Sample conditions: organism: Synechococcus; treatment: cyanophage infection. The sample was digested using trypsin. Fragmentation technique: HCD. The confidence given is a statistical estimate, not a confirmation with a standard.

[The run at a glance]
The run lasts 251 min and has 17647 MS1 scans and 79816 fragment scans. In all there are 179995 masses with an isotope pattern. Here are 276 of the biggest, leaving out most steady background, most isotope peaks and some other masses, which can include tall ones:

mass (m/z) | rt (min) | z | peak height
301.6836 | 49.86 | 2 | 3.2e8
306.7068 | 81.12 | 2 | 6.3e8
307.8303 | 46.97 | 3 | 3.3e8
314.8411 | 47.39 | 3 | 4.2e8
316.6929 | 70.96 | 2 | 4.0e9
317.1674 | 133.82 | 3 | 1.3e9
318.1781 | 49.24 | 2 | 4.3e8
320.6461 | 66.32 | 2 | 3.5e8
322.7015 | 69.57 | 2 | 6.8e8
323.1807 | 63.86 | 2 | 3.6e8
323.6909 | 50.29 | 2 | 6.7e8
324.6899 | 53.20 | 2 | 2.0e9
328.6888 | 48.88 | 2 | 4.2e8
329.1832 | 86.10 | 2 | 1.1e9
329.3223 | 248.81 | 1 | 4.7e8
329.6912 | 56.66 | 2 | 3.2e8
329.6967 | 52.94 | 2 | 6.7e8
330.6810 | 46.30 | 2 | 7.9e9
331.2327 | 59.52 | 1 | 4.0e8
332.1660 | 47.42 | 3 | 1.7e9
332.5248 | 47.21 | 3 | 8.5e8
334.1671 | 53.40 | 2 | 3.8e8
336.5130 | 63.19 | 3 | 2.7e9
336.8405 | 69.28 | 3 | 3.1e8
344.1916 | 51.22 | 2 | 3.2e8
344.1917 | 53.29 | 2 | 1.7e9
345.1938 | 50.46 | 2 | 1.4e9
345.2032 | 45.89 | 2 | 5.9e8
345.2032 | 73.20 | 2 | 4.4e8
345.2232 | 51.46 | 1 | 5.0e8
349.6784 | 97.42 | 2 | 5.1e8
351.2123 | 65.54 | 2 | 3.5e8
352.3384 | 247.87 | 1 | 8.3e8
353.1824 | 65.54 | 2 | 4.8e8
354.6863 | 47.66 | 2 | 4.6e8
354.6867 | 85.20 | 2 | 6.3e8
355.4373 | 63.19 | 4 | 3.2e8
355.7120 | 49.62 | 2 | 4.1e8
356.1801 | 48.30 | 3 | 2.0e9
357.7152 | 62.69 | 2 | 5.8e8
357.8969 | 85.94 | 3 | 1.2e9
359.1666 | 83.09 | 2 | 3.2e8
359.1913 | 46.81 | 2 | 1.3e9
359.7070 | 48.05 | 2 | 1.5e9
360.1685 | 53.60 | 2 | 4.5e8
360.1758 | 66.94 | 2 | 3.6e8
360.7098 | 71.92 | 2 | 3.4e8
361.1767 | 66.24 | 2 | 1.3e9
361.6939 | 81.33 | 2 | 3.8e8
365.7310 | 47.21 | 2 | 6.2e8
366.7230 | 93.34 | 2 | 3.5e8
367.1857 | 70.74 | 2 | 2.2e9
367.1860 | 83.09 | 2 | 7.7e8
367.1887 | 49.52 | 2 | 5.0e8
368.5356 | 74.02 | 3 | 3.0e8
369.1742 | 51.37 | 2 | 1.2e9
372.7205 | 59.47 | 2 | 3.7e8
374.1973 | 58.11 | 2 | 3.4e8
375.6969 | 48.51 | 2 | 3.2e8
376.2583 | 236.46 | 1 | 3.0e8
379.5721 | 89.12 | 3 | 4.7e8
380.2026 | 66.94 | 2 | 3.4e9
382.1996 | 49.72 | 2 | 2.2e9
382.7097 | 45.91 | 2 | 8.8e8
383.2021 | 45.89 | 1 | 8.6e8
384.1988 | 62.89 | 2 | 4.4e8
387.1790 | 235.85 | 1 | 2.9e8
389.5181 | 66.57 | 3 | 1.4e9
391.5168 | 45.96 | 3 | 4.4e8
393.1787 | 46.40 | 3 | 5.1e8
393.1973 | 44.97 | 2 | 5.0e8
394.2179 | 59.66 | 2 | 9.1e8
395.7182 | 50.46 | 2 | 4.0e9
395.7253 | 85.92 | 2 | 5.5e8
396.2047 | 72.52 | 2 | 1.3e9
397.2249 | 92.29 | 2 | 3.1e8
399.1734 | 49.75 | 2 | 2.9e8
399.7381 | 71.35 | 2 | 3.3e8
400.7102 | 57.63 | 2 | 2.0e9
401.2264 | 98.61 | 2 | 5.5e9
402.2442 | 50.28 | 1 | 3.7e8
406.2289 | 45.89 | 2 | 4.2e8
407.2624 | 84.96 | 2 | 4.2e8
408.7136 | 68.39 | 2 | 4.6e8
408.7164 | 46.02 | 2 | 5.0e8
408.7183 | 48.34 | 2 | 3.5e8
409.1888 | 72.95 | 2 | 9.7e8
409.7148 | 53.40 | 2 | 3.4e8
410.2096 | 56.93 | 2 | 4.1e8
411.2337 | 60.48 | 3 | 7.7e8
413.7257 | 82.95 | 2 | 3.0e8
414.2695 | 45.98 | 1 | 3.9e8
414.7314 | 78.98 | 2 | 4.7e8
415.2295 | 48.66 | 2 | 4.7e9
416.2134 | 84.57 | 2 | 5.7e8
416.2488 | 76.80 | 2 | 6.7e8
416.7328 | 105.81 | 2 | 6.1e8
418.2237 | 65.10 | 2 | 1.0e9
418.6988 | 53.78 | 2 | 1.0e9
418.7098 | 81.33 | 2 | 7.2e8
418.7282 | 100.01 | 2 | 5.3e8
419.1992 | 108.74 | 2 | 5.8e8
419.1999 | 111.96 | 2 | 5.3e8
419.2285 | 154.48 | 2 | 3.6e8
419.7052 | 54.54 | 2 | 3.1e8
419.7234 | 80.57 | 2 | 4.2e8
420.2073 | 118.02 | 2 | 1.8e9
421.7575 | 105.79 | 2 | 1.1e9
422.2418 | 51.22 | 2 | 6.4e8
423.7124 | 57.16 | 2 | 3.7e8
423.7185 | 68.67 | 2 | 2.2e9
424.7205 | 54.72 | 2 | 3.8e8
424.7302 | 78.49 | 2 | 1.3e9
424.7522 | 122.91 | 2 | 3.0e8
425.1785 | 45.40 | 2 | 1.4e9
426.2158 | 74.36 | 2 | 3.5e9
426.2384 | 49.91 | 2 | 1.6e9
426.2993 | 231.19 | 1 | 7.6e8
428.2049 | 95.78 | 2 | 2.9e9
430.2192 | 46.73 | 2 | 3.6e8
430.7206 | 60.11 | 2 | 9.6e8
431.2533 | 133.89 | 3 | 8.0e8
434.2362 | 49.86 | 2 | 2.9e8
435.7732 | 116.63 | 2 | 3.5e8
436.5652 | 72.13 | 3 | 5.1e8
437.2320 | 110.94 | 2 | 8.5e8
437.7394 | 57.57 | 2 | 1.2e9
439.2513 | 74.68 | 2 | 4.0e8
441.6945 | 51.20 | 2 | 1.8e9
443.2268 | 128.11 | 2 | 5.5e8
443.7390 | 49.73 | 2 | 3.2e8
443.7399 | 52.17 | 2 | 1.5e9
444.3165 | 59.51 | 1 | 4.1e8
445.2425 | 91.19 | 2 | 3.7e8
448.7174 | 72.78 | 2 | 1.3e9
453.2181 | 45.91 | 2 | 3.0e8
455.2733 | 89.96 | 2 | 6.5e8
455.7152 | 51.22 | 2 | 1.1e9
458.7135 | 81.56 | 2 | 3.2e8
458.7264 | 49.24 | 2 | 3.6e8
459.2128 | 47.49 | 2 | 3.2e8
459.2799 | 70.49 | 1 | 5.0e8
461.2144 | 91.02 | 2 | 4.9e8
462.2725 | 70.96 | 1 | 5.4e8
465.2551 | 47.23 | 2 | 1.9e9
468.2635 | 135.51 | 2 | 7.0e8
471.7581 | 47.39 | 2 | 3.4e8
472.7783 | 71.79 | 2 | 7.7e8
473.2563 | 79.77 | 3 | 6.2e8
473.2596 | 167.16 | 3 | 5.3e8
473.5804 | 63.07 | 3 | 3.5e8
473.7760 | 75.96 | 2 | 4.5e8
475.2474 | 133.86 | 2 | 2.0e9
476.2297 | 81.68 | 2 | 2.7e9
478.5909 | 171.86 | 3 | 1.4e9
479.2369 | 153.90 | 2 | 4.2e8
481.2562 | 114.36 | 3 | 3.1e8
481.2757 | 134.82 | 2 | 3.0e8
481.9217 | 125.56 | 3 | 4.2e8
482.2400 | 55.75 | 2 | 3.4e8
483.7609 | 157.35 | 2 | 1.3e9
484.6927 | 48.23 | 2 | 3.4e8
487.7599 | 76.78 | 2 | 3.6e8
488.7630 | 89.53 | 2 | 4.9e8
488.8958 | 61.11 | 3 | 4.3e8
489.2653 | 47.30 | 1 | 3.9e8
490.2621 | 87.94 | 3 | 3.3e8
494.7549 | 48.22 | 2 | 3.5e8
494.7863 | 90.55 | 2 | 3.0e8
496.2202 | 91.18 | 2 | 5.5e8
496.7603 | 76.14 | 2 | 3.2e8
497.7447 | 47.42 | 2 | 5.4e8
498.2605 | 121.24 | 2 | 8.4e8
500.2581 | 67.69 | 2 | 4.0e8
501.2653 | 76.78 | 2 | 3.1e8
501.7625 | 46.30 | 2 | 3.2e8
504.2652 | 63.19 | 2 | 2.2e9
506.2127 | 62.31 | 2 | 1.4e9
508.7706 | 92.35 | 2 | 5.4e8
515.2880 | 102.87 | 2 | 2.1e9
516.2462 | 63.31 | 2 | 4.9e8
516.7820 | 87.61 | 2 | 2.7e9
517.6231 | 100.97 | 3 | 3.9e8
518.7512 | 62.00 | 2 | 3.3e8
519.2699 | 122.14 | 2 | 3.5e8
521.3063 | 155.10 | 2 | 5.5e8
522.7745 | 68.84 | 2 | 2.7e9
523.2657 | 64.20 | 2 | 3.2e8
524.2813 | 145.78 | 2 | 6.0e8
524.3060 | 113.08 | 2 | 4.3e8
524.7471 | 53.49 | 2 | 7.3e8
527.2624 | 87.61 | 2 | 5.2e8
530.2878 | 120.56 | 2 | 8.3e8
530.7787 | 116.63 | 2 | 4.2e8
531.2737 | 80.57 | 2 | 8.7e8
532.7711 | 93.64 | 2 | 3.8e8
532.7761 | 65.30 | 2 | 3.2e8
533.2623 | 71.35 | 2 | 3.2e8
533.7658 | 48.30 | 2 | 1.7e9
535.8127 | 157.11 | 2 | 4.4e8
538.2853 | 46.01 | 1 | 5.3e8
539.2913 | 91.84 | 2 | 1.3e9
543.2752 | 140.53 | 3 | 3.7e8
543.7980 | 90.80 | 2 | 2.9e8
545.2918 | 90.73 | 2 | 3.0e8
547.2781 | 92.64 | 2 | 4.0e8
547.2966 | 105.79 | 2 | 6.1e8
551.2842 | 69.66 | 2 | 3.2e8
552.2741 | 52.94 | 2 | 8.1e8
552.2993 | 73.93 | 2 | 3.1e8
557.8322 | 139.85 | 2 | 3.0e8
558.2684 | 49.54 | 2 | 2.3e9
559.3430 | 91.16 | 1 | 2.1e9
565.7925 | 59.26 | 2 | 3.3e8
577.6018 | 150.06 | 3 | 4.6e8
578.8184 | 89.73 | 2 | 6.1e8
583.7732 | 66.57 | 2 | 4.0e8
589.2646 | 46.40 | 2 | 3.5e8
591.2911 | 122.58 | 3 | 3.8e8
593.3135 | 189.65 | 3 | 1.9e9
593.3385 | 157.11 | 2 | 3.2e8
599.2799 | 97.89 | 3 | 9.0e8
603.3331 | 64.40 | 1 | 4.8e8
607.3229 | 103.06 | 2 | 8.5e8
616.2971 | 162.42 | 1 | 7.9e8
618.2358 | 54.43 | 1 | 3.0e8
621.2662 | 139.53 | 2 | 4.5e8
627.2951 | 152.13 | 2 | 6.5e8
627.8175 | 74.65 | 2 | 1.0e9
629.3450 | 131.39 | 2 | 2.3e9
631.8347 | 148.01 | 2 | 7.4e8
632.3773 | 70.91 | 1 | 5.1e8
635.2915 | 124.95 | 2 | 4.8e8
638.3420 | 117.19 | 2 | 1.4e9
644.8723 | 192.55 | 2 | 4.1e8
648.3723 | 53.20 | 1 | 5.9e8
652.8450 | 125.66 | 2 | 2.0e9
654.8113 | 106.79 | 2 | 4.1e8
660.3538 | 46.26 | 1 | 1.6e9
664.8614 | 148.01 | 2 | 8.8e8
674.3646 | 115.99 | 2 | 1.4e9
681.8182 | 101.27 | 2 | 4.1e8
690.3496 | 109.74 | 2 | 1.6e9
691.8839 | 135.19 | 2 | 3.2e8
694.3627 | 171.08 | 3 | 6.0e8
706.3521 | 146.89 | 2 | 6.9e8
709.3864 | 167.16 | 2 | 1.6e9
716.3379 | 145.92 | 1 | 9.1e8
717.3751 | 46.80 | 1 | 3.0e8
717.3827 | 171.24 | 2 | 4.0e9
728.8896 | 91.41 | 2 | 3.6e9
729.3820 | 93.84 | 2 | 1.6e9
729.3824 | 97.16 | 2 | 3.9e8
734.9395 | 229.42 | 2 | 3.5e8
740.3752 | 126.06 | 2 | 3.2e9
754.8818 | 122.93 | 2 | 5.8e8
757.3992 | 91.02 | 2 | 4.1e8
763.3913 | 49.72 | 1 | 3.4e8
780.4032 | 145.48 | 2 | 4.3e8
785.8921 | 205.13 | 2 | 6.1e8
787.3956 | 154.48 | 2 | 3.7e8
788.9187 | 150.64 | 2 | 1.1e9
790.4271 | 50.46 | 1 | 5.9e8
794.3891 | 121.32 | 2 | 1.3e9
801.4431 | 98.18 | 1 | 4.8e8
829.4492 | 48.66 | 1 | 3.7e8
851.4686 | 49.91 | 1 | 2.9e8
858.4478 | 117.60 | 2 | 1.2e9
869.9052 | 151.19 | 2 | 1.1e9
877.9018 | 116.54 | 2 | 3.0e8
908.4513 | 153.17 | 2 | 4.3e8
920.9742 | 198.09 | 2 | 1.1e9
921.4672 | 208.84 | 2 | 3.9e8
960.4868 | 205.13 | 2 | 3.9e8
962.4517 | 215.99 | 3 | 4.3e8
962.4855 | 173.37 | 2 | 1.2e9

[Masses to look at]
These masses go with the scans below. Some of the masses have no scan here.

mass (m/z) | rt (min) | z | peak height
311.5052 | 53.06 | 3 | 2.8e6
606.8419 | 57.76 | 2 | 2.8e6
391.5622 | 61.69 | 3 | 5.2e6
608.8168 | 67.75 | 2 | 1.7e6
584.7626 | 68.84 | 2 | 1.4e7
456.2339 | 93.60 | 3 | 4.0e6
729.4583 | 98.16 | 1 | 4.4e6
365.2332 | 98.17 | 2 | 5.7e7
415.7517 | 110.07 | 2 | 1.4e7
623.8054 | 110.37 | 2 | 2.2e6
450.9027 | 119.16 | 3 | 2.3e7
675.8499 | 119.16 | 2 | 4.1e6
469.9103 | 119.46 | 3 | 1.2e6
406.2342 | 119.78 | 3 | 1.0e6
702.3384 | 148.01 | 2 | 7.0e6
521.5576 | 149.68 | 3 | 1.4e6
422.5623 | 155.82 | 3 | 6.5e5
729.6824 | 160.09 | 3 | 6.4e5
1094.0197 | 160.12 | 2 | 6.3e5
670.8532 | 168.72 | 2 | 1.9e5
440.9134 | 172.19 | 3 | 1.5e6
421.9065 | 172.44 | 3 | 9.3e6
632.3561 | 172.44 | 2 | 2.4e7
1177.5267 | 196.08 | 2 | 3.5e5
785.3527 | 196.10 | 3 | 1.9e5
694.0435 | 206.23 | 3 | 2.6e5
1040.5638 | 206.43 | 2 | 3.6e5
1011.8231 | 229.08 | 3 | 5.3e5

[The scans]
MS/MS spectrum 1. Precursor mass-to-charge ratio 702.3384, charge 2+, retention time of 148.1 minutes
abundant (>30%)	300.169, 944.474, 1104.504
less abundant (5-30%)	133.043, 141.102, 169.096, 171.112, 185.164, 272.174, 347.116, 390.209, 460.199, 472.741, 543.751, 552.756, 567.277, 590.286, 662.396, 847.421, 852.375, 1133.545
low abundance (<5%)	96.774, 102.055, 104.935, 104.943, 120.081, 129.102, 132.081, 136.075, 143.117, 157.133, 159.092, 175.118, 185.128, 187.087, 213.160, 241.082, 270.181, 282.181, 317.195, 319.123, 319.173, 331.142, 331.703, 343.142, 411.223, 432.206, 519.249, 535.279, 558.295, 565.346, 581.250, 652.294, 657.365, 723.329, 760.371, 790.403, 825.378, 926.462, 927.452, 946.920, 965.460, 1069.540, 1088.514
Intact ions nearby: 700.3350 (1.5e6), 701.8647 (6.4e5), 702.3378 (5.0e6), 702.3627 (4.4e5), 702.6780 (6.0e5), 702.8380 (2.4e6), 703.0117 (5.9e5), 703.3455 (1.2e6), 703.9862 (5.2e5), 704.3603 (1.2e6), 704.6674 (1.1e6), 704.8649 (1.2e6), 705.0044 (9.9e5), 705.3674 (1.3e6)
Explained peaks: 944.474 y10; 300.169 b2; 1104.504 y11; 552.756 y11(2+); 272.174 a2; 460.199 b3; 133.043 imm(C(cam)); 472.741 y10(2+); 847.421 y9; 590.286 y6; 543.751 y11-H2O(2+); 347.116 internal WC(cam); 390.209 y4; 432.206 a3; 159.092 imm(W); 519.249 y5; 175.118 y1; 790.403 y8; 185.128 internal LA; 319.173 y3; 926.462 y10-H2O; 319.123 internal WC(cam)-CO; 157.133 internal LA-CO; 102.055 imm(E); 927.452 y10-NH3
Assignment: IWC(cam)PGSLAEAGSR (99%)
Probable second peptide in the scan: GLVPAIEAADAM(ox)TK/2 at m/z 701.86, with 171.112 b2; 270.181 b3; 652.294 y6; 723.329 y7; 852.375 y8; 965.460 y9; 1133.545 y11

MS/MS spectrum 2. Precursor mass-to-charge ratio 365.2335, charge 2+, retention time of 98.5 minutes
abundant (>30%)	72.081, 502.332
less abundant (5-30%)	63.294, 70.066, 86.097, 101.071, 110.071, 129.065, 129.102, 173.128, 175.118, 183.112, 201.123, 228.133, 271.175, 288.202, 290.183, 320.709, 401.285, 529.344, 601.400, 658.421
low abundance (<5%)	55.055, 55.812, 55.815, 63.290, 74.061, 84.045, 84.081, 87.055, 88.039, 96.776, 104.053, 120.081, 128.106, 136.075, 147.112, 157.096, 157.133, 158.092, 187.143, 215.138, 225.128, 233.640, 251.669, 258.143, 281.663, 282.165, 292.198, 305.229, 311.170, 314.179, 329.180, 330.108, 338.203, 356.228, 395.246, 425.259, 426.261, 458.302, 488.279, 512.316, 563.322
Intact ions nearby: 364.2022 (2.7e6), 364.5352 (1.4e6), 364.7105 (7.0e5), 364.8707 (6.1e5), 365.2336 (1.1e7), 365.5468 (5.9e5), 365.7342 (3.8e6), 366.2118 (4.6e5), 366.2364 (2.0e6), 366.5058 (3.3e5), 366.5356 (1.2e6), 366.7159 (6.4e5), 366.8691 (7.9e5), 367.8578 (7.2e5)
Explained peaks: 72.081 imm(V); 502.332 y4; 86.097 imm(L/I); 401.285 y3; 175.118 y1; 658.421 y6; 288.202 y2; 173.128 internal VT-CO; 129.065 b2; 320.709 y6-H2O(2+); 601.400 y5; 129.102 internal GV-CO; 271.175 y2-NH3; 228.133 b3; 101.071 a2; 201.123 internal VT; 183.112 internal VT-H2O; 157.096 internal GV; 292.198 y5-H2O(2+); 74.061 imm(T); 311.170 b4-H2O; 258.143 internal GVT; 187.143 internal TI-CO; 158.092 y1-NH3; 215.138 internal TI; 329.180 b4; 251.669 y4(2+); 356.228 parent-H2O(2+)
Assignment: AGVTILR (99%)

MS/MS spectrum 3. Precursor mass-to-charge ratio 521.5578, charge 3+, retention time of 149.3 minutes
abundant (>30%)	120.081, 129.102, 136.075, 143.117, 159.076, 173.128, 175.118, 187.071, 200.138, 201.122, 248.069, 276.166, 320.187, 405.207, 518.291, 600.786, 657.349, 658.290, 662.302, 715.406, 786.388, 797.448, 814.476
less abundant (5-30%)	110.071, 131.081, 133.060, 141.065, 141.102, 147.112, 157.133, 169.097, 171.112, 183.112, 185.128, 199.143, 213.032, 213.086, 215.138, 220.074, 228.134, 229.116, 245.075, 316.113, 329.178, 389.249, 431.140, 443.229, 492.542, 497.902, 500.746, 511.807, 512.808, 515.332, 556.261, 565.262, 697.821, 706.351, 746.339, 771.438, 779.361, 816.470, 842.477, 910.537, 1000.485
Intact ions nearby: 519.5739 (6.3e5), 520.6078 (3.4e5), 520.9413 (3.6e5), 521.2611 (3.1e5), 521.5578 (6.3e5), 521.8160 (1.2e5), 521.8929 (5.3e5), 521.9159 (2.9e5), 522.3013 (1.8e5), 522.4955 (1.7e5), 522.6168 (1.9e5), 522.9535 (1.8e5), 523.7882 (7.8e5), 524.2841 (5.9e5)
Explained peaks: 175.118 y1; 276.166 y2; 600.786 y10(2+); 657.349 y5; 786.388 y6; 248.069 b2; 500.746 y8(2+); 110.071 imm(H); 556.261 y9-H2O(2+); 443.229 y7(2+); 565.262 y9(2+); 329.178 y5(2+); 492.542 y12(3+); 316.113 internal DAE; 431.140 internal DAED; 220.074 a2; 1000.485 y8; 389.249 y3
Assignment: SC(cam)DAEDVEHMLTR (99%)

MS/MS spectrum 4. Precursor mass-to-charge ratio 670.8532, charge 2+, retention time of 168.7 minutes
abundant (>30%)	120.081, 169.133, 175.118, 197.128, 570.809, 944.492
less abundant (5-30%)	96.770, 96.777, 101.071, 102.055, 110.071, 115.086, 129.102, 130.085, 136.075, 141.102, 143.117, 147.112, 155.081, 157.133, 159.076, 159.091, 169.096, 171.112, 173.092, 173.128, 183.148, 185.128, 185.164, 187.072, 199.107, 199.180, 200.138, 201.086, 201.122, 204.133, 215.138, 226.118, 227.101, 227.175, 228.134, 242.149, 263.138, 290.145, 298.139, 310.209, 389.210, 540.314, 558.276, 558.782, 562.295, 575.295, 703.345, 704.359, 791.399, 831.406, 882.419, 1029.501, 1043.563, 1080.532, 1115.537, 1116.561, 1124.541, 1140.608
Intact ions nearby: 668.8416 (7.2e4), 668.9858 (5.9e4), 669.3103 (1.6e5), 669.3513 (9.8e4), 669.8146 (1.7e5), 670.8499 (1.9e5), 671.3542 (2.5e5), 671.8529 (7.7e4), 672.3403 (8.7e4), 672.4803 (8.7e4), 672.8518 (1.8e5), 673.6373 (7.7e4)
Explained peaks: 570.809 y9(2+); 944.492 y7; 175.118 y1; 831.406 y6; 173.092 a2; 1140.608 y9; 201.086 b2; 703.345 y5; 101.071 imm(Q); 102.055 imm(E); 159.091 imm(W); 1043.563 y8; 575.295 y4; 389.210 y3; 310.209 internal PVL; 298.139 b3; 290.145 y2; 562.295 y9-NH3(2+)
Assignment: AEPVLQQWVDR (99%)

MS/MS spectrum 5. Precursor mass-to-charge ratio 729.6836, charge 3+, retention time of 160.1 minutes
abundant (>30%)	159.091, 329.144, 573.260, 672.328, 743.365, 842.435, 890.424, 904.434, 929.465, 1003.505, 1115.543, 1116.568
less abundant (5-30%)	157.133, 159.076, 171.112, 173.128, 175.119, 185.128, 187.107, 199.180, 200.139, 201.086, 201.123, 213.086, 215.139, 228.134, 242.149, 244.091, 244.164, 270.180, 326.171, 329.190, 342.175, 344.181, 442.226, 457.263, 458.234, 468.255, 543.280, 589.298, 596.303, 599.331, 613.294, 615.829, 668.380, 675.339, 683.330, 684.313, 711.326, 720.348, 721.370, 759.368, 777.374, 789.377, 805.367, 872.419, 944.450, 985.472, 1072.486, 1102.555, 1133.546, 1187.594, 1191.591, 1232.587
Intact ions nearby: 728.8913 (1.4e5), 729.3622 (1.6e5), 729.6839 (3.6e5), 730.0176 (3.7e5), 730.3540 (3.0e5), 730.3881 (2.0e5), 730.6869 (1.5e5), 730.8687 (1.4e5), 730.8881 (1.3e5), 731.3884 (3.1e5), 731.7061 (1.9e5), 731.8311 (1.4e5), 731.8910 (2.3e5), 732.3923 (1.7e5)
Explained peaks: 743.365 y7; 929.465 y9; 159.091 imm(W); 672.328 y6; 329.144 b3; 842.435 y8; 573.260 y5; 1115.543 y10; 175.119 y1; 458.234 y4; 329.190 y3; 543.280 b5; 201.086 b2; 242.149 internal QL; 171.112 internal VA; 1072.486 b10; 442.226 b4; 270.180 internal VAV; 684.313 b7-NH3; 683.330 b7-H2O; 215.139 internal LT; 244.091 internal DQ; 159.076 internal SA; 187.107 internal SV
Assignment: AEQLTSADQQWSVAVDEGPR (99%)

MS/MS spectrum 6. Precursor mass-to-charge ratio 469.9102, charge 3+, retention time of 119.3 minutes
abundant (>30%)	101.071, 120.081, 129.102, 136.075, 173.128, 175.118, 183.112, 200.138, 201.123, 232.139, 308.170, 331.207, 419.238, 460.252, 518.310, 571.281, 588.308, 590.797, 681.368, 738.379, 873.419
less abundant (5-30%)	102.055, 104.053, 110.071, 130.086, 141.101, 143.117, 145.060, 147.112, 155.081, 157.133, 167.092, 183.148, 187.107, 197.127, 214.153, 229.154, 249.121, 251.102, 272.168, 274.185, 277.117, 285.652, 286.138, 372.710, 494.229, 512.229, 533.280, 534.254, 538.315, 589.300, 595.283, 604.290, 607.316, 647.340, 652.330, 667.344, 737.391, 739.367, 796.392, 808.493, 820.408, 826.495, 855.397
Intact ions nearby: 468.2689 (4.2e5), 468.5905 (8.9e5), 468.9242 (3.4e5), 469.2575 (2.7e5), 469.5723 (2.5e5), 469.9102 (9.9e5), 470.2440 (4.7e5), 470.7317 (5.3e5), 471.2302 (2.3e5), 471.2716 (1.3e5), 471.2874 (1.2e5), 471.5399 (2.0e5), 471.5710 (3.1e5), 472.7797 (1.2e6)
Explained peaks: 175.118 y1; 460.252 y4; 200.138 a2; 590.797 y10(2+); 331.207 y3; 588.308 y5; 232.139 y2; 101.071 imm(Q); 873.419 y8; 571.281 y5-NH3; 102.055 imm(E); 534.254 y9(2+); 110.071 imm(H); 286.138 internal EVG; 104.053 imm(M); 820.408 b7; 647.340 y11(2+); 285.652 y5-H2O(2+)
Assignment: NLLH(cam)GPMQEVGR (65%); or NLLHGPM(cam)QEVGR (10%); or something unlisted (25%)

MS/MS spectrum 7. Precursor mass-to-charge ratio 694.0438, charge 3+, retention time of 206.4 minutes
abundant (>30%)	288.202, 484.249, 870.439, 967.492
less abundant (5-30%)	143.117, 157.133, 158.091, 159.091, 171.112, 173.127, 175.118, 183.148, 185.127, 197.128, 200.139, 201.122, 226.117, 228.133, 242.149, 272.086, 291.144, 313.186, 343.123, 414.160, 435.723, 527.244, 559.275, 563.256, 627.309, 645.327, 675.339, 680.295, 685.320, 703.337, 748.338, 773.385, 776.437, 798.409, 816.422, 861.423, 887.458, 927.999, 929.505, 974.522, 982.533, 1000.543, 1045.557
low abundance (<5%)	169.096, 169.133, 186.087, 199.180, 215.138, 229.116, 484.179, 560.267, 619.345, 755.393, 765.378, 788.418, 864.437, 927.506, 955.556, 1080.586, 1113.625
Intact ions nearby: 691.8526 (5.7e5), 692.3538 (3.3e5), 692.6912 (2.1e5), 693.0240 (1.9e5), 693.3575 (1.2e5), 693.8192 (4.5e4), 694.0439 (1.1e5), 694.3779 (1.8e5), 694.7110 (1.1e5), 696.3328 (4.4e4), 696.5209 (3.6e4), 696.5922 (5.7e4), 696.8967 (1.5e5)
Explained peaks: 484.249 y9(2+); 967.492 y9; 288.202 y2; 870.439 y8; 816.422 b9; 1000.543 b11; 175.118 y1; 435.723 y8(2+); 929.505 b10; 143.117 internal GI-CO; 157.133 internal LA-CO; 703.337 b8; 675.339 a8; 201.122 internal DL-CO; 773.385 y7; 185.127 internal LA; 645.327 y6; 798.409 b9-H2O; 228.133 internal GIG; 982.533 b11-H2O; 158.091 y1-NH3; 171.112 internal GI; 226.117 internal PQ; 229.116 internal DL; 1113.625 b12; 186.087 internal QG
Assignment: FGIGGDGVILALPPQGQGDLR (99%)

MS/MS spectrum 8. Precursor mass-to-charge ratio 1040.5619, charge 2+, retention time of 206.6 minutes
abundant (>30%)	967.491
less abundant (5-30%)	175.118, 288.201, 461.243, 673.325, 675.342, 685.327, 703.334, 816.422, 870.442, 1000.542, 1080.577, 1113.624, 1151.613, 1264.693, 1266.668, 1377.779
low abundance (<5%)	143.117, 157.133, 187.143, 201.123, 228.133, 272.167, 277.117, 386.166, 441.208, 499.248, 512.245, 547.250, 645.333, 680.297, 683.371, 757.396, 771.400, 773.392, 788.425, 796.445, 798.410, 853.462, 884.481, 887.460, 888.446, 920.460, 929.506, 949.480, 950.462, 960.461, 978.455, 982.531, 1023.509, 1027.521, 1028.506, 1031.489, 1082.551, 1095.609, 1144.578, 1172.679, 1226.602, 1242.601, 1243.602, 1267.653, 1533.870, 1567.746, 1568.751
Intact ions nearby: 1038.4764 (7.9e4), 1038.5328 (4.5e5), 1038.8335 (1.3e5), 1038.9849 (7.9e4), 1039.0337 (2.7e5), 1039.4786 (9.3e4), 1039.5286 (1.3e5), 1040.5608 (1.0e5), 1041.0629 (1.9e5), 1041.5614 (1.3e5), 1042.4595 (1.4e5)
Same neutral mass as scan 7, in a different charge state and at about the same time. Shared peaks include scan 7's b11, b12, y1, y2, y6, y7, y8 and y9.
Explained peaks: 967.491 y9; 1080.577 y10; 1264.693 y12; 1151.613 y11; 1377.779 y13; 1000.542 b11; 288.201 y2; 675.342 a8; 816.422 b9; 1113.624 b12; 703.334 b8; 685.327 b8-H2O; 175.118 y1; 870.442 y8; 982.531 b11-H2O; 798.410 b9-H2O; 788.425 a9; 929.506 b10; 950.462 y9-NH3; 1533.870 y15; 645.333 y6; 1095.609 b12-H2O; 949.480 y9-H2O; 547.250 b6; 853.462 y17(2+); 228.133 internal GIG; 773.392 y7
Assignment: FGIGGDGVILALPPQGQGDLR (99%)

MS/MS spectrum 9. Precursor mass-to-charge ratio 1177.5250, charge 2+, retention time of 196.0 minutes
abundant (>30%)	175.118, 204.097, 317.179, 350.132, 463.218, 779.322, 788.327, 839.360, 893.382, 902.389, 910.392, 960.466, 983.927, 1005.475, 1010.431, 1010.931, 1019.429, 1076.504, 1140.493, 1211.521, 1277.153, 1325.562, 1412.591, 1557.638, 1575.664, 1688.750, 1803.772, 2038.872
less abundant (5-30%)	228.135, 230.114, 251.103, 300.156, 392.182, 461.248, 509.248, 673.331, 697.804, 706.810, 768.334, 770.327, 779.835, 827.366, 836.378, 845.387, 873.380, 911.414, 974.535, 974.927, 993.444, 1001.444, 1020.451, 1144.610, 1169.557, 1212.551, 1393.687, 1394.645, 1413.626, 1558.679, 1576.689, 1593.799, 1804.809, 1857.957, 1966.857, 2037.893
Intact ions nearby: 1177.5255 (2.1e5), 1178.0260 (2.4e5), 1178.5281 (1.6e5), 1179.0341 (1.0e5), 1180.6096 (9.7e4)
Explained peaks: 902.389 b18(2+); 350.132 internal DYA; 910.392 b10; 1211.521 b13; 1140.493 b12; 204.097 y2; 1688.750 b17; 1010.931 b20-NH3(2+); 1019.429 b20(2+); 463.218 internal IDYA; 1575.664 b16; 839.360 b9; 1325.562 b14; 1010.431 b20-H2O(2+); 1803.772 b18; 983.927 b19(2+); 317.179 y3; 1557.638 b16-H2O; 788.327 b16(2+); 893.382 b10-NH3; 779.322 b16-H2O(2+); 1412.591 b15; 779.835 b16-NH3(2+); 1966.857 b19; 2037.893 b20; 509.248 b5; 974.927 b19-H2O(2+); 697.804 b15-H2O(2+); 228.135 internal IN; 768.334 b8; 300.156 y3-NH3; 836.378 b17-NH3(2+); 706.810 b15(2+); 993.444 b11-H2O; 251.103 internal SY; 392.182 internal YID
Assignment: SNHGLSGDAATEANSYIDYAINA (99%)

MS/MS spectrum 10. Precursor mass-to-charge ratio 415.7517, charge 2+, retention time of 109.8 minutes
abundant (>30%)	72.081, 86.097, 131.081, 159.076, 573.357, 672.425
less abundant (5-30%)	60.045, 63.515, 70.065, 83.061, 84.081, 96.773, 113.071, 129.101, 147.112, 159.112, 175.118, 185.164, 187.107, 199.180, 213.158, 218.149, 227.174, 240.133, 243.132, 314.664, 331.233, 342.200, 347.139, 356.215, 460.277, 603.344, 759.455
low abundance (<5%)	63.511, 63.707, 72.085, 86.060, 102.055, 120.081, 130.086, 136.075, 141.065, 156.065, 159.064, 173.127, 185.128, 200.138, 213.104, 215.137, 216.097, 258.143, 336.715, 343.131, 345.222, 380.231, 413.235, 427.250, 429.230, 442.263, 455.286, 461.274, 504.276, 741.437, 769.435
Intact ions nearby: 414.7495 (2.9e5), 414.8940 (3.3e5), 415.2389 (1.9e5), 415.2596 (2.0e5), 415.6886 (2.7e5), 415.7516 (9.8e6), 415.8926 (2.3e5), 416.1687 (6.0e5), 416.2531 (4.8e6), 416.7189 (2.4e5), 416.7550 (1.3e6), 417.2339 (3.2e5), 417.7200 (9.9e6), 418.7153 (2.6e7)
Explained peaks: 72.081 imm(V); 573.357 y5; 86.097 imm(L/I); 131.081 a2; 159.076 b2; 672.425 y6; 460.277 y4; 240.133 b3-H2O; 159.112 internal SV-CO; 218.149 y2; 331.233 y3; 185.164 internal VI-CO; 147.112 y1; 759.455 y7; 187.107 internal SV; 243.132 internal IE; 213.158 internal VI; 129.101 y1-H2O; 356.215 internal IEL; 342.200 internal VIE; 60.045 imm(S); 84.081 imm(K-NH3); 258.143 b3; 130.086 y1-NH3; 427.250 internal IELA; 442.263 y4-H2O; 336.715 y6(2+); 429.230 internal SVIE; 215.137 internal IE-CO; 102.055 imm(E); 141.065 b2-H2O; 455.286 internal VIEL; 200.138 y2-H2O; 380.231 y7(2+); 185.128 internal LA
Assignment: ASVIELAK (99%)

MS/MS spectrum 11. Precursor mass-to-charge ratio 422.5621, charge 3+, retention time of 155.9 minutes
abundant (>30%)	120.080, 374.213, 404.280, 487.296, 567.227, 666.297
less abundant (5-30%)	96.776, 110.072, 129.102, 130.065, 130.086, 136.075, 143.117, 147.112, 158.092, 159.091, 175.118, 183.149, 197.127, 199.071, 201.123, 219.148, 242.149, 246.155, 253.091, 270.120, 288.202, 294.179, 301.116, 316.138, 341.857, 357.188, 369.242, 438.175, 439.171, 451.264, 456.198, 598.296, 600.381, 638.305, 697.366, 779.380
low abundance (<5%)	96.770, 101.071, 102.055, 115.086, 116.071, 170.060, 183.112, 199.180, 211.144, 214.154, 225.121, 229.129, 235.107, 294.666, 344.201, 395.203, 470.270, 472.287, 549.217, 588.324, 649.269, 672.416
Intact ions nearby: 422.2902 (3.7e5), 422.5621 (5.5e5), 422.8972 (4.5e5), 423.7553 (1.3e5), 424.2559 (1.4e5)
Explained peaks: 487.296 y4; 567.227 b4; 374.213 y3; 666.297 b5; 600.381 y5; 175.118 y1; 253.091 b2; 439.171 b3; 246.155 y2; 779.380 b6; 159.091 imm(W); 110.072 imm(H); 357.188 y3-NH3; 242.149 internal LQ; 638.305 a5; 158.092 y1-NH3; 101.071 imm(Q); 214.154 internal LQ-CO; 229.129 y2-NH3; 470.270 y4-NH3; 649.269 b5-NH3; 549.217 b4-H2O
Assignment: DHWQVLLQAR (99%)

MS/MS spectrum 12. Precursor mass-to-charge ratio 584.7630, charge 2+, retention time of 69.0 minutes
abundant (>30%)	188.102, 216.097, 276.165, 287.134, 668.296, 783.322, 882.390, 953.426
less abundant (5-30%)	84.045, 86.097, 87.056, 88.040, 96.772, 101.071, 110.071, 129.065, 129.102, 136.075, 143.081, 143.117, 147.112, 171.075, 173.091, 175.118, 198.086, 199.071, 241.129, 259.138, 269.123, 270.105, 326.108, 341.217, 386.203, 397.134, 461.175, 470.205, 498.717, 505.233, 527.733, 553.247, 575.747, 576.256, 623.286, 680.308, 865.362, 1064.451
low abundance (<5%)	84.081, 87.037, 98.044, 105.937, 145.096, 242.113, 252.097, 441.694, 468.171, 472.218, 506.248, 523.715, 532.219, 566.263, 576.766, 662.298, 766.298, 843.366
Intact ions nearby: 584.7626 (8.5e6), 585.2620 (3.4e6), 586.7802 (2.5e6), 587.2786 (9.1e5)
Explained peaks: 216.097 b2; 783.322 y6; 953.426 y8; 882.390 y7; 276.165 y2; 188.102 a2; 668.296 y5; 287.134 b3; 269.123 b3-H2O; 198.086 b2-H2O; 136.075 imm(Y); 175.118 y1; 270.105 b3-NH3; 505.233 y4; 88.040 imm(D); 173.091 internal TA; 199.071 b2-NH3; 87.056 a1; 259.138 a3; 386.203 b4; 865.362 y7-NH3; 145.096 internal TA-CO; 441.694 y7(2+); 766.298 y6-NH3
Assignment: NTAVDYNDTR (99%)

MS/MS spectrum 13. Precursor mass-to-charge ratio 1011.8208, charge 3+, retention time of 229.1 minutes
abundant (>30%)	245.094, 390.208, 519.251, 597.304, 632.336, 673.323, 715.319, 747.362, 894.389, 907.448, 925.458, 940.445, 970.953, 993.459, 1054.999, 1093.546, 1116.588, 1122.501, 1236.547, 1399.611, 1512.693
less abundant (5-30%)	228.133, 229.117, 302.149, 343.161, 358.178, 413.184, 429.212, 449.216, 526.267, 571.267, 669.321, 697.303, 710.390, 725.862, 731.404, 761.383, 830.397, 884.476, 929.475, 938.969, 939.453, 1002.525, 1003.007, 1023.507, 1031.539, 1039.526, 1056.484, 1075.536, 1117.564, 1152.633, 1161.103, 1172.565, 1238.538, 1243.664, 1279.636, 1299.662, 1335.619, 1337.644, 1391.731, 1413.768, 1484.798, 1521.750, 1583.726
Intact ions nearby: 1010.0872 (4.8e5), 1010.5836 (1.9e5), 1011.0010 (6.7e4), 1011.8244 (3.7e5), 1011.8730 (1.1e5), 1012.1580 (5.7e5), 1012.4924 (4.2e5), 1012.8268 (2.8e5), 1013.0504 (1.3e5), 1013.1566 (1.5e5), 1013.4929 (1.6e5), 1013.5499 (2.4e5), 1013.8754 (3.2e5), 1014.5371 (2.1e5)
Explained peaks: 925.458 b10; 1236.547 y10; 390.208 y3; 1093.546 b12; 1399.611 y11; 993.459 y8; 894.389 y7; 1054.999 y18(2+); 970.953 y16(2+); 715.319 b8; 519.251 y4; 747.362 y6; 1512.693 y12; 907.448 b10-H2O; 597.304 internal PAPM(ox)LA; 1122.501 y9; 632.336 y5; 245.094 internal PM(ox); 358.178 internal PM(ox)L; 1337.644 b14; 526.267 internal PAPM(ox)L; 697.303 b8-H2O; 413.184 internal PAPM(ox); 830.397 y7-CH4SO; 429.212 internal APM(ox)L; 1335.619 y11-CH4SO; 228.133 b3; 1521.750 b16; 571.267 b6; 229.117 internal DL; 1075.536 b12-H2O; 1583.726 y13; 343.161 b4
Assignment: AGVDLDGSPIPAPM(ox)LALYNEVM(ox)DLESQR (99%)

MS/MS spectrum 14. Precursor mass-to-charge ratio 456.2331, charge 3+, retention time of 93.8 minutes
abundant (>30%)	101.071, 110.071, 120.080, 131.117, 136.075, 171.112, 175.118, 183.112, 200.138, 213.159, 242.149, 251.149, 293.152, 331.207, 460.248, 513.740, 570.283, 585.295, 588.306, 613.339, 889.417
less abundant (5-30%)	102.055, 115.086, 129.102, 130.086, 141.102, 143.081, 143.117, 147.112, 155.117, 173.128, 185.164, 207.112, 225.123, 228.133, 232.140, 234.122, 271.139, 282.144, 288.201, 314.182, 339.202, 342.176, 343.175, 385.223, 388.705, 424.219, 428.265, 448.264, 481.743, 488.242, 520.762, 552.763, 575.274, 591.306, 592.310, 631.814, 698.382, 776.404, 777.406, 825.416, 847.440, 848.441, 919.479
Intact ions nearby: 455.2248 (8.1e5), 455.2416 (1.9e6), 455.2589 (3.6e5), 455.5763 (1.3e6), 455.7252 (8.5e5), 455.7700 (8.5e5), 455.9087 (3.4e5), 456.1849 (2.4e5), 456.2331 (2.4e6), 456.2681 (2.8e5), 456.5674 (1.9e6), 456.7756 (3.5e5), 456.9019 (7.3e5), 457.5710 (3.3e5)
Explained peaks: 200.138 a2; 460.248 y4; 175.118 y1; 513.740 y9(2+); 331.207 y3; 570.283 y10(2+); 588.306 y5; 889.417 y8; 110.071 imm(H); 101.071 imm(Q); 232.140 y2; 825.416 y8-CH4SO; 228.133 b2; 481.743 y9-CH4SO(2+); 102.055 imm(E); 314.182 y3-NH3
Assignment: NLLHGPM(ox)QEVGR (99%)

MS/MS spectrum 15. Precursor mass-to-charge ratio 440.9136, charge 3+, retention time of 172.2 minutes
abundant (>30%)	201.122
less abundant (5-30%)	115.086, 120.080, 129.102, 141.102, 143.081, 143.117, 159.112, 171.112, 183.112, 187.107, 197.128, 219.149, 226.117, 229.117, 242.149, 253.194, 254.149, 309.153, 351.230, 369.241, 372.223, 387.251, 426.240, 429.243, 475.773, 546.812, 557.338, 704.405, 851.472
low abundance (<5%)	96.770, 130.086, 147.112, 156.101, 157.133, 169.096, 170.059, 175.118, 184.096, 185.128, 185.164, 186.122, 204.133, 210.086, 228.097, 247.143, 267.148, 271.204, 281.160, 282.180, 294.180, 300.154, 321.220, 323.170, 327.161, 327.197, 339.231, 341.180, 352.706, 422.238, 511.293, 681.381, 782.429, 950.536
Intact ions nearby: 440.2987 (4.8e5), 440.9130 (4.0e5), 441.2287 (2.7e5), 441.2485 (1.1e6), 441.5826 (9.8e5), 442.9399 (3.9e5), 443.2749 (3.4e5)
Explained peaks: 201.122 a2; 851.472 y6; 120.080 imm(F); 704.405 y5; 229.117 b2; 426.240 y6(2+); 372.223 y3; 242.149 internal AAV; 557.338 y4; 143.117 internal AV-CO; 143.081 internal AA; 475.773 y7(2+); 129.102 y1-H2O; 171.112 internal AV; 546.812 y9(2+); 219.149 internal VF-CO; 115.086 internal AA-CO; 226.117 internal PQ; 511.293 y8(2+); 147.112 y1; 130.086 y1-NH3; 247.143 internal VF; 300.154 b3; 950.536 y7; 352.706 y5(2+); 157.133 internal LA-CO; 185.128 internal LA
Assignment: DLAAVFFK(cam)PQK (60%); or DLAAVFFKPQK(cam) (15%); or something unlisted (25%)

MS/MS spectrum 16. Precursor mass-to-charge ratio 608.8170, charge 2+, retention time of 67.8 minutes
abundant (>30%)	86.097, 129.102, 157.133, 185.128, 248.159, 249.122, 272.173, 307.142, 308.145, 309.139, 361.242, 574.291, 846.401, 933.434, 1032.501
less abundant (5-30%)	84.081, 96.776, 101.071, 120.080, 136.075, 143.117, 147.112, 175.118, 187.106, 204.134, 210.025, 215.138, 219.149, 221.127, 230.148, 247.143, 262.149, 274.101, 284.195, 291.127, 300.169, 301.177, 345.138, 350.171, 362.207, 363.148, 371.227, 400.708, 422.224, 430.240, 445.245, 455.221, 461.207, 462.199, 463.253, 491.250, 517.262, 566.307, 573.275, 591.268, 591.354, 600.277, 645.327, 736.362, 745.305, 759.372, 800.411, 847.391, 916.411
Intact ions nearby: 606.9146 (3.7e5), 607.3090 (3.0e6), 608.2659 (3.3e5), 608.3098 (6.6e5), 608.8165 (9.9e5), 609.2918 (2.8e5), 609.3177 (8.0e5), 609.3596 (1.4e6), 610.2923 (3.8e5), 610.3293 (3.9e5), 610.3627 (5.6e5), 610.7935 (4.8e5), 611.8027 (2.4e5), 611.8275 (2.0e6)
Explained peaks: 185.128 b2; 933.434 y10; 157.133 a2; 574.291 y6; 1032.501 y11; 272.173 y2; 86.097 imm(L/I); 846.401 y9; 645.327 y7; 759.372 y8; 284.195 b3; 175.118 y1; 430.240 y4; 371.227 b4; 916.411 y10-NH3
Assignment: AIVSSNAGSSAPR (99%)

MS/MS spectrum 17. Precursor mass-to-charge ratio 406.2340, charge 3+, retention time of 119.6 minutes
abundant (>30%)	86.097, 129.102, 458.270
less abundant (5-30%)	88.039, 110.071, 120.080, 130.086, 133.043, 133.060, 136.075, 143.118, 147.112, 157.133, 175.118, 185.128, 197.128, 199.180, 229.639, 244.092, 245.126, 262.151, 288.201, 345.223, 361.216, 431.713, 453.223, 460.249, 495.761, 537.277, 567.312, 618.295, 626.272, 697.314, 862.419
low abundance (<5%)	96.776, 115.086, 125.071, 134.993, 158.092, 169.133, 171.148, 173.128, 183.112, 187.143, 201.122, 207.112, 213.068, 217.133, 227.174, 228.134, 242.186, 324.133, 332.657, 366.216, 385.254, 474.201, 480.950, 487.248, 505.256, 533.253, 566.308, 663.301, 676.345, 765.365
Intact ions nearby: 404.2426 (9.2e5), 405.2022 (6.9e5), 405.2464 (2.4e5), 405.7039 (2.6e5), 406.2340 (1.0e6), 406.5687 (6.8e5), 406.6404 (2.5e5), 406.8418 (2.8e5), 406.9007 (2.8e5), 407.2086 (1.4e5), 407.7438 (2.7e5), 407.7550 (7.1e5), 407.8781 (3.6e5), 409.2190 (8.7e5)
Explained peaks: 86.097 imm(L/I); 458.270 y4; 120.080 imm(F); 175.118 y1; 862.419 y7; 199.180 a2; 431.713 y7(2+); 495.761 y8(2+); 262.151 y2; 229.639 y4(2+); 197.128 internal PV; 361.216 y3; 618.295 y5; 133.043 imm(C(cam)); 245.126 y2-NH3; 765.365 y6; 533.253 internal KPFC(cam); 227.174 b2; 158.092 y1-NH3; 169.133 b3-H2O(2+); 487.248 y8-NH3(2+); 242.186 internal LK
Assignment: LLKPFC(cam)PVSR (99%)

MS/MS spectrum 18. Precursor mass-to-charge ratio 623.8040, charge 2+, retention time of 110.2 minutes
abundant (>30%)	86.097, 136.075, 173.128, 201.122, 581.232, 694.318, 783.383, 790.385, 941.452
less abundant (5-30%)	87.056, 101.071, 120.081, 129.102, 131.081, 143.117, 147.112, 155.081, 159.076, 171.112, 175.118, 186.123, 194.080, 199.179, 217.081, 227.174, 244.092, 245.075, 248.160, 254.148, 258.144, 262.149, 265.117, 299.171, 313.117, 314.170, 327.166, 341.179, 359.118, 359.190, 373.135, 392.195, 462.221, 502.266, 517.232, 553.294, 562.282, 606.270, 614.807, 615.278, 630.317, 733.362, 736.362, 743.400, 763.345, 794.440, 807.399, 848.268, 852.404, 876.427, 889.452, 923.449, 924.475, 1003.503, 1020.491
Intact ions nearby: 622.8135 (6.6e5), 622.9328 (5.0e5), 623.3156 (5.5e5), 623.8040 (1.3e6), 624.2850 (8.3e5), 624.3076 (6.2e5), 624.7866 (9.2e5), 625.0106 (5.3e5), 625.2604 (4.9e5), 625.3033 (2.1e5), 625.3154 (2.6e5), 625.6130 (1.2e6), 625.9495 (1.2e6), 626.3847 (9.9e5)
Explained peaks: 86.097 imm(L/I); 694.318 y6; 581.232 y5; 175.118 y1; 807.399 y7; 159.076 a2; 262.149 y2; 517.232 y5-CH4SO; 630.317 y6-CH4SO; 244.092 b3; 743.400 y7-CH4SO; 254.148 internal GPV; 553.294 b6; 502.266 y9(2+)
Assignment: ADGPVLIGM(ox)DSR (99%)

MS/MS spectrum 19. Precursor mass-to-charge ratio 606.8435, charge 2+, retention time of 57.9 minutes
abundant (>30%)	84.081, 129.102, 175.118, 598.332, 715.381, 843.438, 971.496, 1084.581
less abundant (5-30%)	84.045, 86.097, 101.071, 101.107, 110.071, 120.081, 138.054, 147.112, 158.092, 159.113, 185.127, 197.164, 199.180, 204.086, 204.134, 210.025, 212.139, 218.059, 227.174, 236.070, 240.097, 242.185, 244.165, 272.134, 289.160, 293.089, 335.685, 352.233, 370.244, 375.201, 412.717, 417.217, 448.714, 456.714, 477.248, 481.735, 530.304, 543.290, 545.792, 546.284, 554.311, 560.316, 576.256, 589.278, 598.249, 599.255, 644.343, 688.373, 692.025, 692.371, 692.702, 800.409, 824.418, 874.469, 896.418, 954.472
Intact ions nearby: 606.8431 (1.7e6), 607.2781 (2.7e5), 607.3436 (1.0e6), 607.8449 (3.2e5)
Explained peaks: 84.081 imm(K-NH3); 971.496 y8; 843.438 y7; 598.332 parent-NH3(2+); 1084.581 y9; 715.381 y6; 175.118 y1; 86.097 imm(L/I); 101.071 imm(Q); 644.343 y5; 242.185 b2; 417.217 y3; 101.107 a1; 289.160 y2; 370.244 b3; 84.045 imm(Q-NH3); 954.472 y8-NH3; 530.304 y4; 272.134 y2-NH3; 158.092 y1-NH3; 352.233 b3-H2O
Assignment: KLQQANLQNR (99%)

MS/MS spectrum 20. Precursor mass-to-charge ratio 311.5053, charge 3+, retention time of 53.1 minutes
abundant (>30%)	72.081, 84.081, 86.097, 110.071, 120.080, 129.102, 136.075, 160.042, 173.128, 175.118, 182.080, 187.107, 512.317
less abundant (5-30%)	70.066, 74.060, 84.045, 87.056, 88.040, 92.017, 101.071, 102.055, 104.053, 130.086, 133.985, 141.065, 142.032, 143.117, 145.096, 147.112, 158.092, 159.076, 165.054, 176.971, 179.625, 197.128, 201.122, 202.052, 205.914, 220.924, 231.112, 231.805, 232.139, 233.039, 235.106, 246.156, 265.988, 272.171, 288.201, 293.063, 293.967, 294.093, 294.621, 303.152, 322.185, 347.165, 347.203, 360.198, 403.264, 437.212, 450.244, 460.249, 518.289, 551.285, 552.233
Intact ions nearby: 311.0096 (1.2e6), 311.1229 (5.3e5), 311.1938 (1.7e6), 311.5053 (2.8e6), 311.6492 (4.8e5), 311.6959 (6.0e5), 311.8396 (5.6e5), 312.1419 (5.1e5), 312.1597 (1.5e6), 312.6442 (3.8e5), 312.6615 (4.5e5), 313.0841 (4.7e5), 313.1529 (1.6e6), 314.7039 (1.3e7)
Explained peaks: 86.097 imm(L/I); 173.128 a2; 72.081 imm(V); 129.102 y1-H2O; 84.081 imm(K-NH3); 147.112 y1; 518.289 y4; 74.060 y1(2+); 88.040 imm(D); 130.086 y1-NH3; 201.122 b2; 403.264 y3
Assignment: SLDVDAK(cam)K (35%); or something unlisted (65%)

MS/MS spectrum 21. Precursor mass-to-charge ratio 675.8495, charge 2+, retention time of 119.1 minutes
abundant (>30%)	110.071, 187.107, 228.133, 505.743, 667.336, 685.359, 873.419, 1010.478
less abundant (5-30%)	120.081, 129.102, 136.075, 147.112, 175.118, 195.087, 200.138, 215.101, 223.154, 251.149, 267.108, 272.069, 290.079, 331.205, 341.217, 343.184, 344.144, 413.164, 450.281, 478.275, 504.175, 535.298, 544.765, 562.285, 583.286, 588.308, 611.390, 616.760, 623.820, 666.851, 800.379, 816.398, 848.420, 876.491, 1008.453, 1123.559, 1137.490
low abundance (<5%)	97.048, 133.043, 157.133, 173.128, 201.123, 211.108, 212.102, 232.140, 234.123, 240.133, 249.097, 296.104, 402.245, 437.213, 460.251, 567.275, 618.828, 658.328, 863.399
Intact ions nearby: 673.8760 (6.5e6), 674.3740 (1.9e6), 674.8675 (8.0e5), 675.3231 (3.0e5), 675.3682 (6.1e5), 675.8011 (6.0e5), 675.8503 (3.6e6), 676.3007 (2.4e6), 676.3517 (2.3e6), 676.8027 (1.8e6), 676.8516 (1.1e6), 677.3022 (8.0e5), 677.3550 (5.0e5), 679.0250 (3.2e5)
Compared with scan 14, this peptide measures about 15.99 Da lighter. Shared peaks include that scan's b2, y1, y2, y3, y4 and y5. Moved by the same mass, divided by the ion's charge: scan 14's y8 to 873.419, y9(2+) to 505.743, y10(2+) to 562.285.
Explained peaks: 873.419 y8; 505.743 y9(2+); 1010.478 y9; 110.071 imm(H); 228.133 b2; 667.336 parent-NH3(2+); 816.398 y7; 200.138 a2; 562.285 y10(2+); 478.275 b4; 341.217 b3; 175.118 y1; 251.149 internal LH; 1123.559 y10; 535.298 b5; 450.281 a4; 588.308 y5; 223.154 internal LH-CO; 331.205 y3; 195.087 internal HG; 232.140 y2; 460.251 y4; 618.828 y11(2+); 211.108 b2-NH3; 437.213 y8(2+)
Assignment: NLLHGPMQEVGR (95%)
Probable second peptide in the scan: DVEC(cam)YPGENLR/2 at m/z 676.30, with 215.101 b2; 344.144 b3; 402.245 y3; 504.175 b4; 685.359 y6; 848.420 y7; 1008.453 y8; 1137.490 y9

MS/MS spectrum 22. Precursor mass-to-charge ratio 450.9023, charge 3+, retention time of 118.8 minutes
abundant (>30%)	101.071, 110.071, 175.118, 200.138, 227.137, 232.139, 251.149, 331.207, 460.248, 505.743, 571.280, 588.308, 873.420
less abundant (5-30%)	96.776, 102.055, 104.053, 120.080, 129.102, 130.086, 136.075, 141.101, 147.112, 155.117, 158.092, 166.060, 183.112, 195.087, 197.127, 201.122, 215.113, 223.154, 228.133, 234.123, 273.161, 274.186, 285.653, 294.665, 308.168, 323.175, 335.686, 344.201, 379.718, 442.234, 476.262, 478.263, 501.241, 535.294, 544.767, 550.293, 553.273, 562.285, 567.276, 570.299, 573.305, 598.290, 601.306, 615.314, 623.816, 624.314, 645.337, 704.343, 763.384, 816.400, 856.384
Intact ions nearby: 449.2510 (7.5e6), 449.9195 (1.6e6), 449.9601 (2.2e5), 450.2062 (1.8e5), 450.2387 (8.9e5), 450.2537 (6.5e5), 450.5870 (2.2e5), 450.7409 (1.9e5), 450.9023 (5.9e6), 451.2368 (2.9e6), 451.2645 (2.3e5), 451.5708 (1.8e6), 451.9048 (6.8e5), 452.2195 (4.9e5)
The same neutral mass as scan 21, in a different charge state and at about the same time. Recurring here: that scan's y2, y3, y4, y5, y7, y8, y9(2+) and y10(2+).
Explained peaks: 460.248 y4; 200.138 a2; 331.207 y3; 873.420 y8; 588.308 y5; 232.139 y2; 175.118 y1; 251.149 internal LH; 571.280 y5-NH3; 505.743 y9(2+); 110.071 imm(H); 101.071 imm(Q); 285.653 y5-H2O(2+); 308.168 b6-NH3(2+); 562.285 y10(2+); 816.400 y7; 763.384 b7; 104.053 imm(M); 228.133 b2; 102.055 imm(E); 535.294 b5; 553.273 y10-H2O(2+); 442.234 y4-H2O; 215.113 y2-NH3; 223.154 internal LH-CO; 570.299 y5-H2O; 158.092 y1-NH3; 195.087 internal HG
Assignment: NLLHGPMQEVGR (99%)

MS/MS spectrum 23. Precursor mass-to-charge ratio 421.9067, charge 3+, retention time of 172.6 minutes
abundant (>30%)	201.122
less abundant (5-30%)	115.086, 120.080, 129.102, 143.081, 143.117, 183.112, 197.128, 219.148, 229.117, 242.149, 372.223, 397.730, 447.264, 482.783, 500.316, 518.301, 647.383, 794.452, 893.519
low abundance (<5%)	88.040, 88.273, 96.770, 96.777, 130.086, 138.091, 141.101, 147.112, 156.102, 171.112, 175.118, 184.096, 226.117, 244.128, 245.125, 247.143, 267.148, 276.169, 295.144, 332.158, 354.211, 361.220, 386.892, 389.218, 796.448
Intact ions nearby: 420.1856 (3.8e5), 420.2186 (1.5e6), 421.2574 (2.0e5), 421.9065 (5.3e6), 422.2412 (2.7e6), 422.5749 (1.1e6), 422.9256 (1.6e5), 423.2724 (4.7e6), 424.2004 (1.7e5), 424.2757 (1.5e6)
Explained peaks: 201.122 a2; 372.223 y3; 794.452 y6; 647.383 y5; 397.730 y6(2+); 120.080 imm(F); 447.264 y7(2+); 229.117 b2; 143.081 internal AA; 242.149 y4-NH3(2+); 143.117 internal AV-CO; 500.316 y4; 129.102 y1-H2O; 115.086 internal AA-CO; 219.148 internal VF-CO; 518.301 y9(2+); 482.783 y8(2+); 893.519 y7; 226.117 internal PQ; 171.112 internal AV; 147.112 y1; 130.086 y1-NH3; 354.211 y3-H2O; 247.143 internal VF; 88.040 a1; 138.091 y2(2+); 267.148 internal FF-CO; 276.169 internal FK; 389.218 y6-NH3(2+); 295.144 internal FF
Assignment: DLAAVFFKPQK (99%)

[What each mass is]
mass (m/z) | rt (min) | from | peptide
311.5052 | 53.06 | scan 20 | SLDVDAK(cam)K (only a guess)
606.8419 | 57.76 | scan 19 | KLQQANLQNR
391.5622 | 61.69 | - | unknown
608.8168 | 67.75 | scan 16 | AIVSSNAGSSAPR
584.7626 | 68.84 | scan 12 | NTAVDYNDTR
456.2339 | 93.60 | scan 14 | NLLHGPM(ox)QEVGR
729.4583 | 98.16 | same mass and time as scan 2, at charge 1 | AGVTILR
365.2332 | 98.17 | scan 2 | AGVTILR
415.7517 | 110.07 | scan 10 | ASVIELAK
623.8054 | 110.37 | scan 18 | ADGPVLIGM(ox)DSR
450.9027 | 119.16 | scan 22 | NLLHGPMQEVGR
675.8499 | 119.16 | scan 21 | NLLHGPMQEVGR
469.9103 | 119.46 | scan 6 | NLLH(cam)GPMQEVGR (uncertain)
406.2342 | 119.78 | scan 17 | LLKPFC(cam)PVSR
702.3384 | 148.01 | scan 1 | IWC(cam)PGSLAEAGSR
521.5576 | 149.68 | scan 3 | SC(cam)DAEDVEHMLTR
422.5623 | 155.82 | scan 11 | DHWQVLLQAR
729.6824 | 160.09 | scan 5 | AEQLTSADQQWSVAVDEGPR
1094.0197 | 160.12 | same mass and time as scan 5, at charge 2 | AEQLTSADQQWSVAVDEGPR
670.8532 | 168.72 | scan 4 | AEPVLQQWVDR
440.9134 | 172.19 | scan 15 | DLAAVFFK(cam)PQK (uncertain)
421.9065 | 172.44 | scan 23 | DLAAVFFKPQK
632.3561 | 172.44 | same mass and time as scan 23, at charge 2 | DLAAVFFKPQK
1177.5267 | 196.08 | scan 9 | SNHGLSGDAATEANSYIDYAINA
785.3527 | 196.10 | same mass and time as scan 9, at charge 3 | SNHGLSGDAATEANSYIDYAINA
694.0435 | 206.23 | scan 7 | FGIGGDGVILALPPQGQGDLR
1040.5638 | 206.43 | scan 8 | FGIGGDGVILALPPQGQGDLR
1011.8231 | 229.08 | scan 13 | AGVDLDGSPIPAPM(ox)LALYNEVM(ox)DLESQR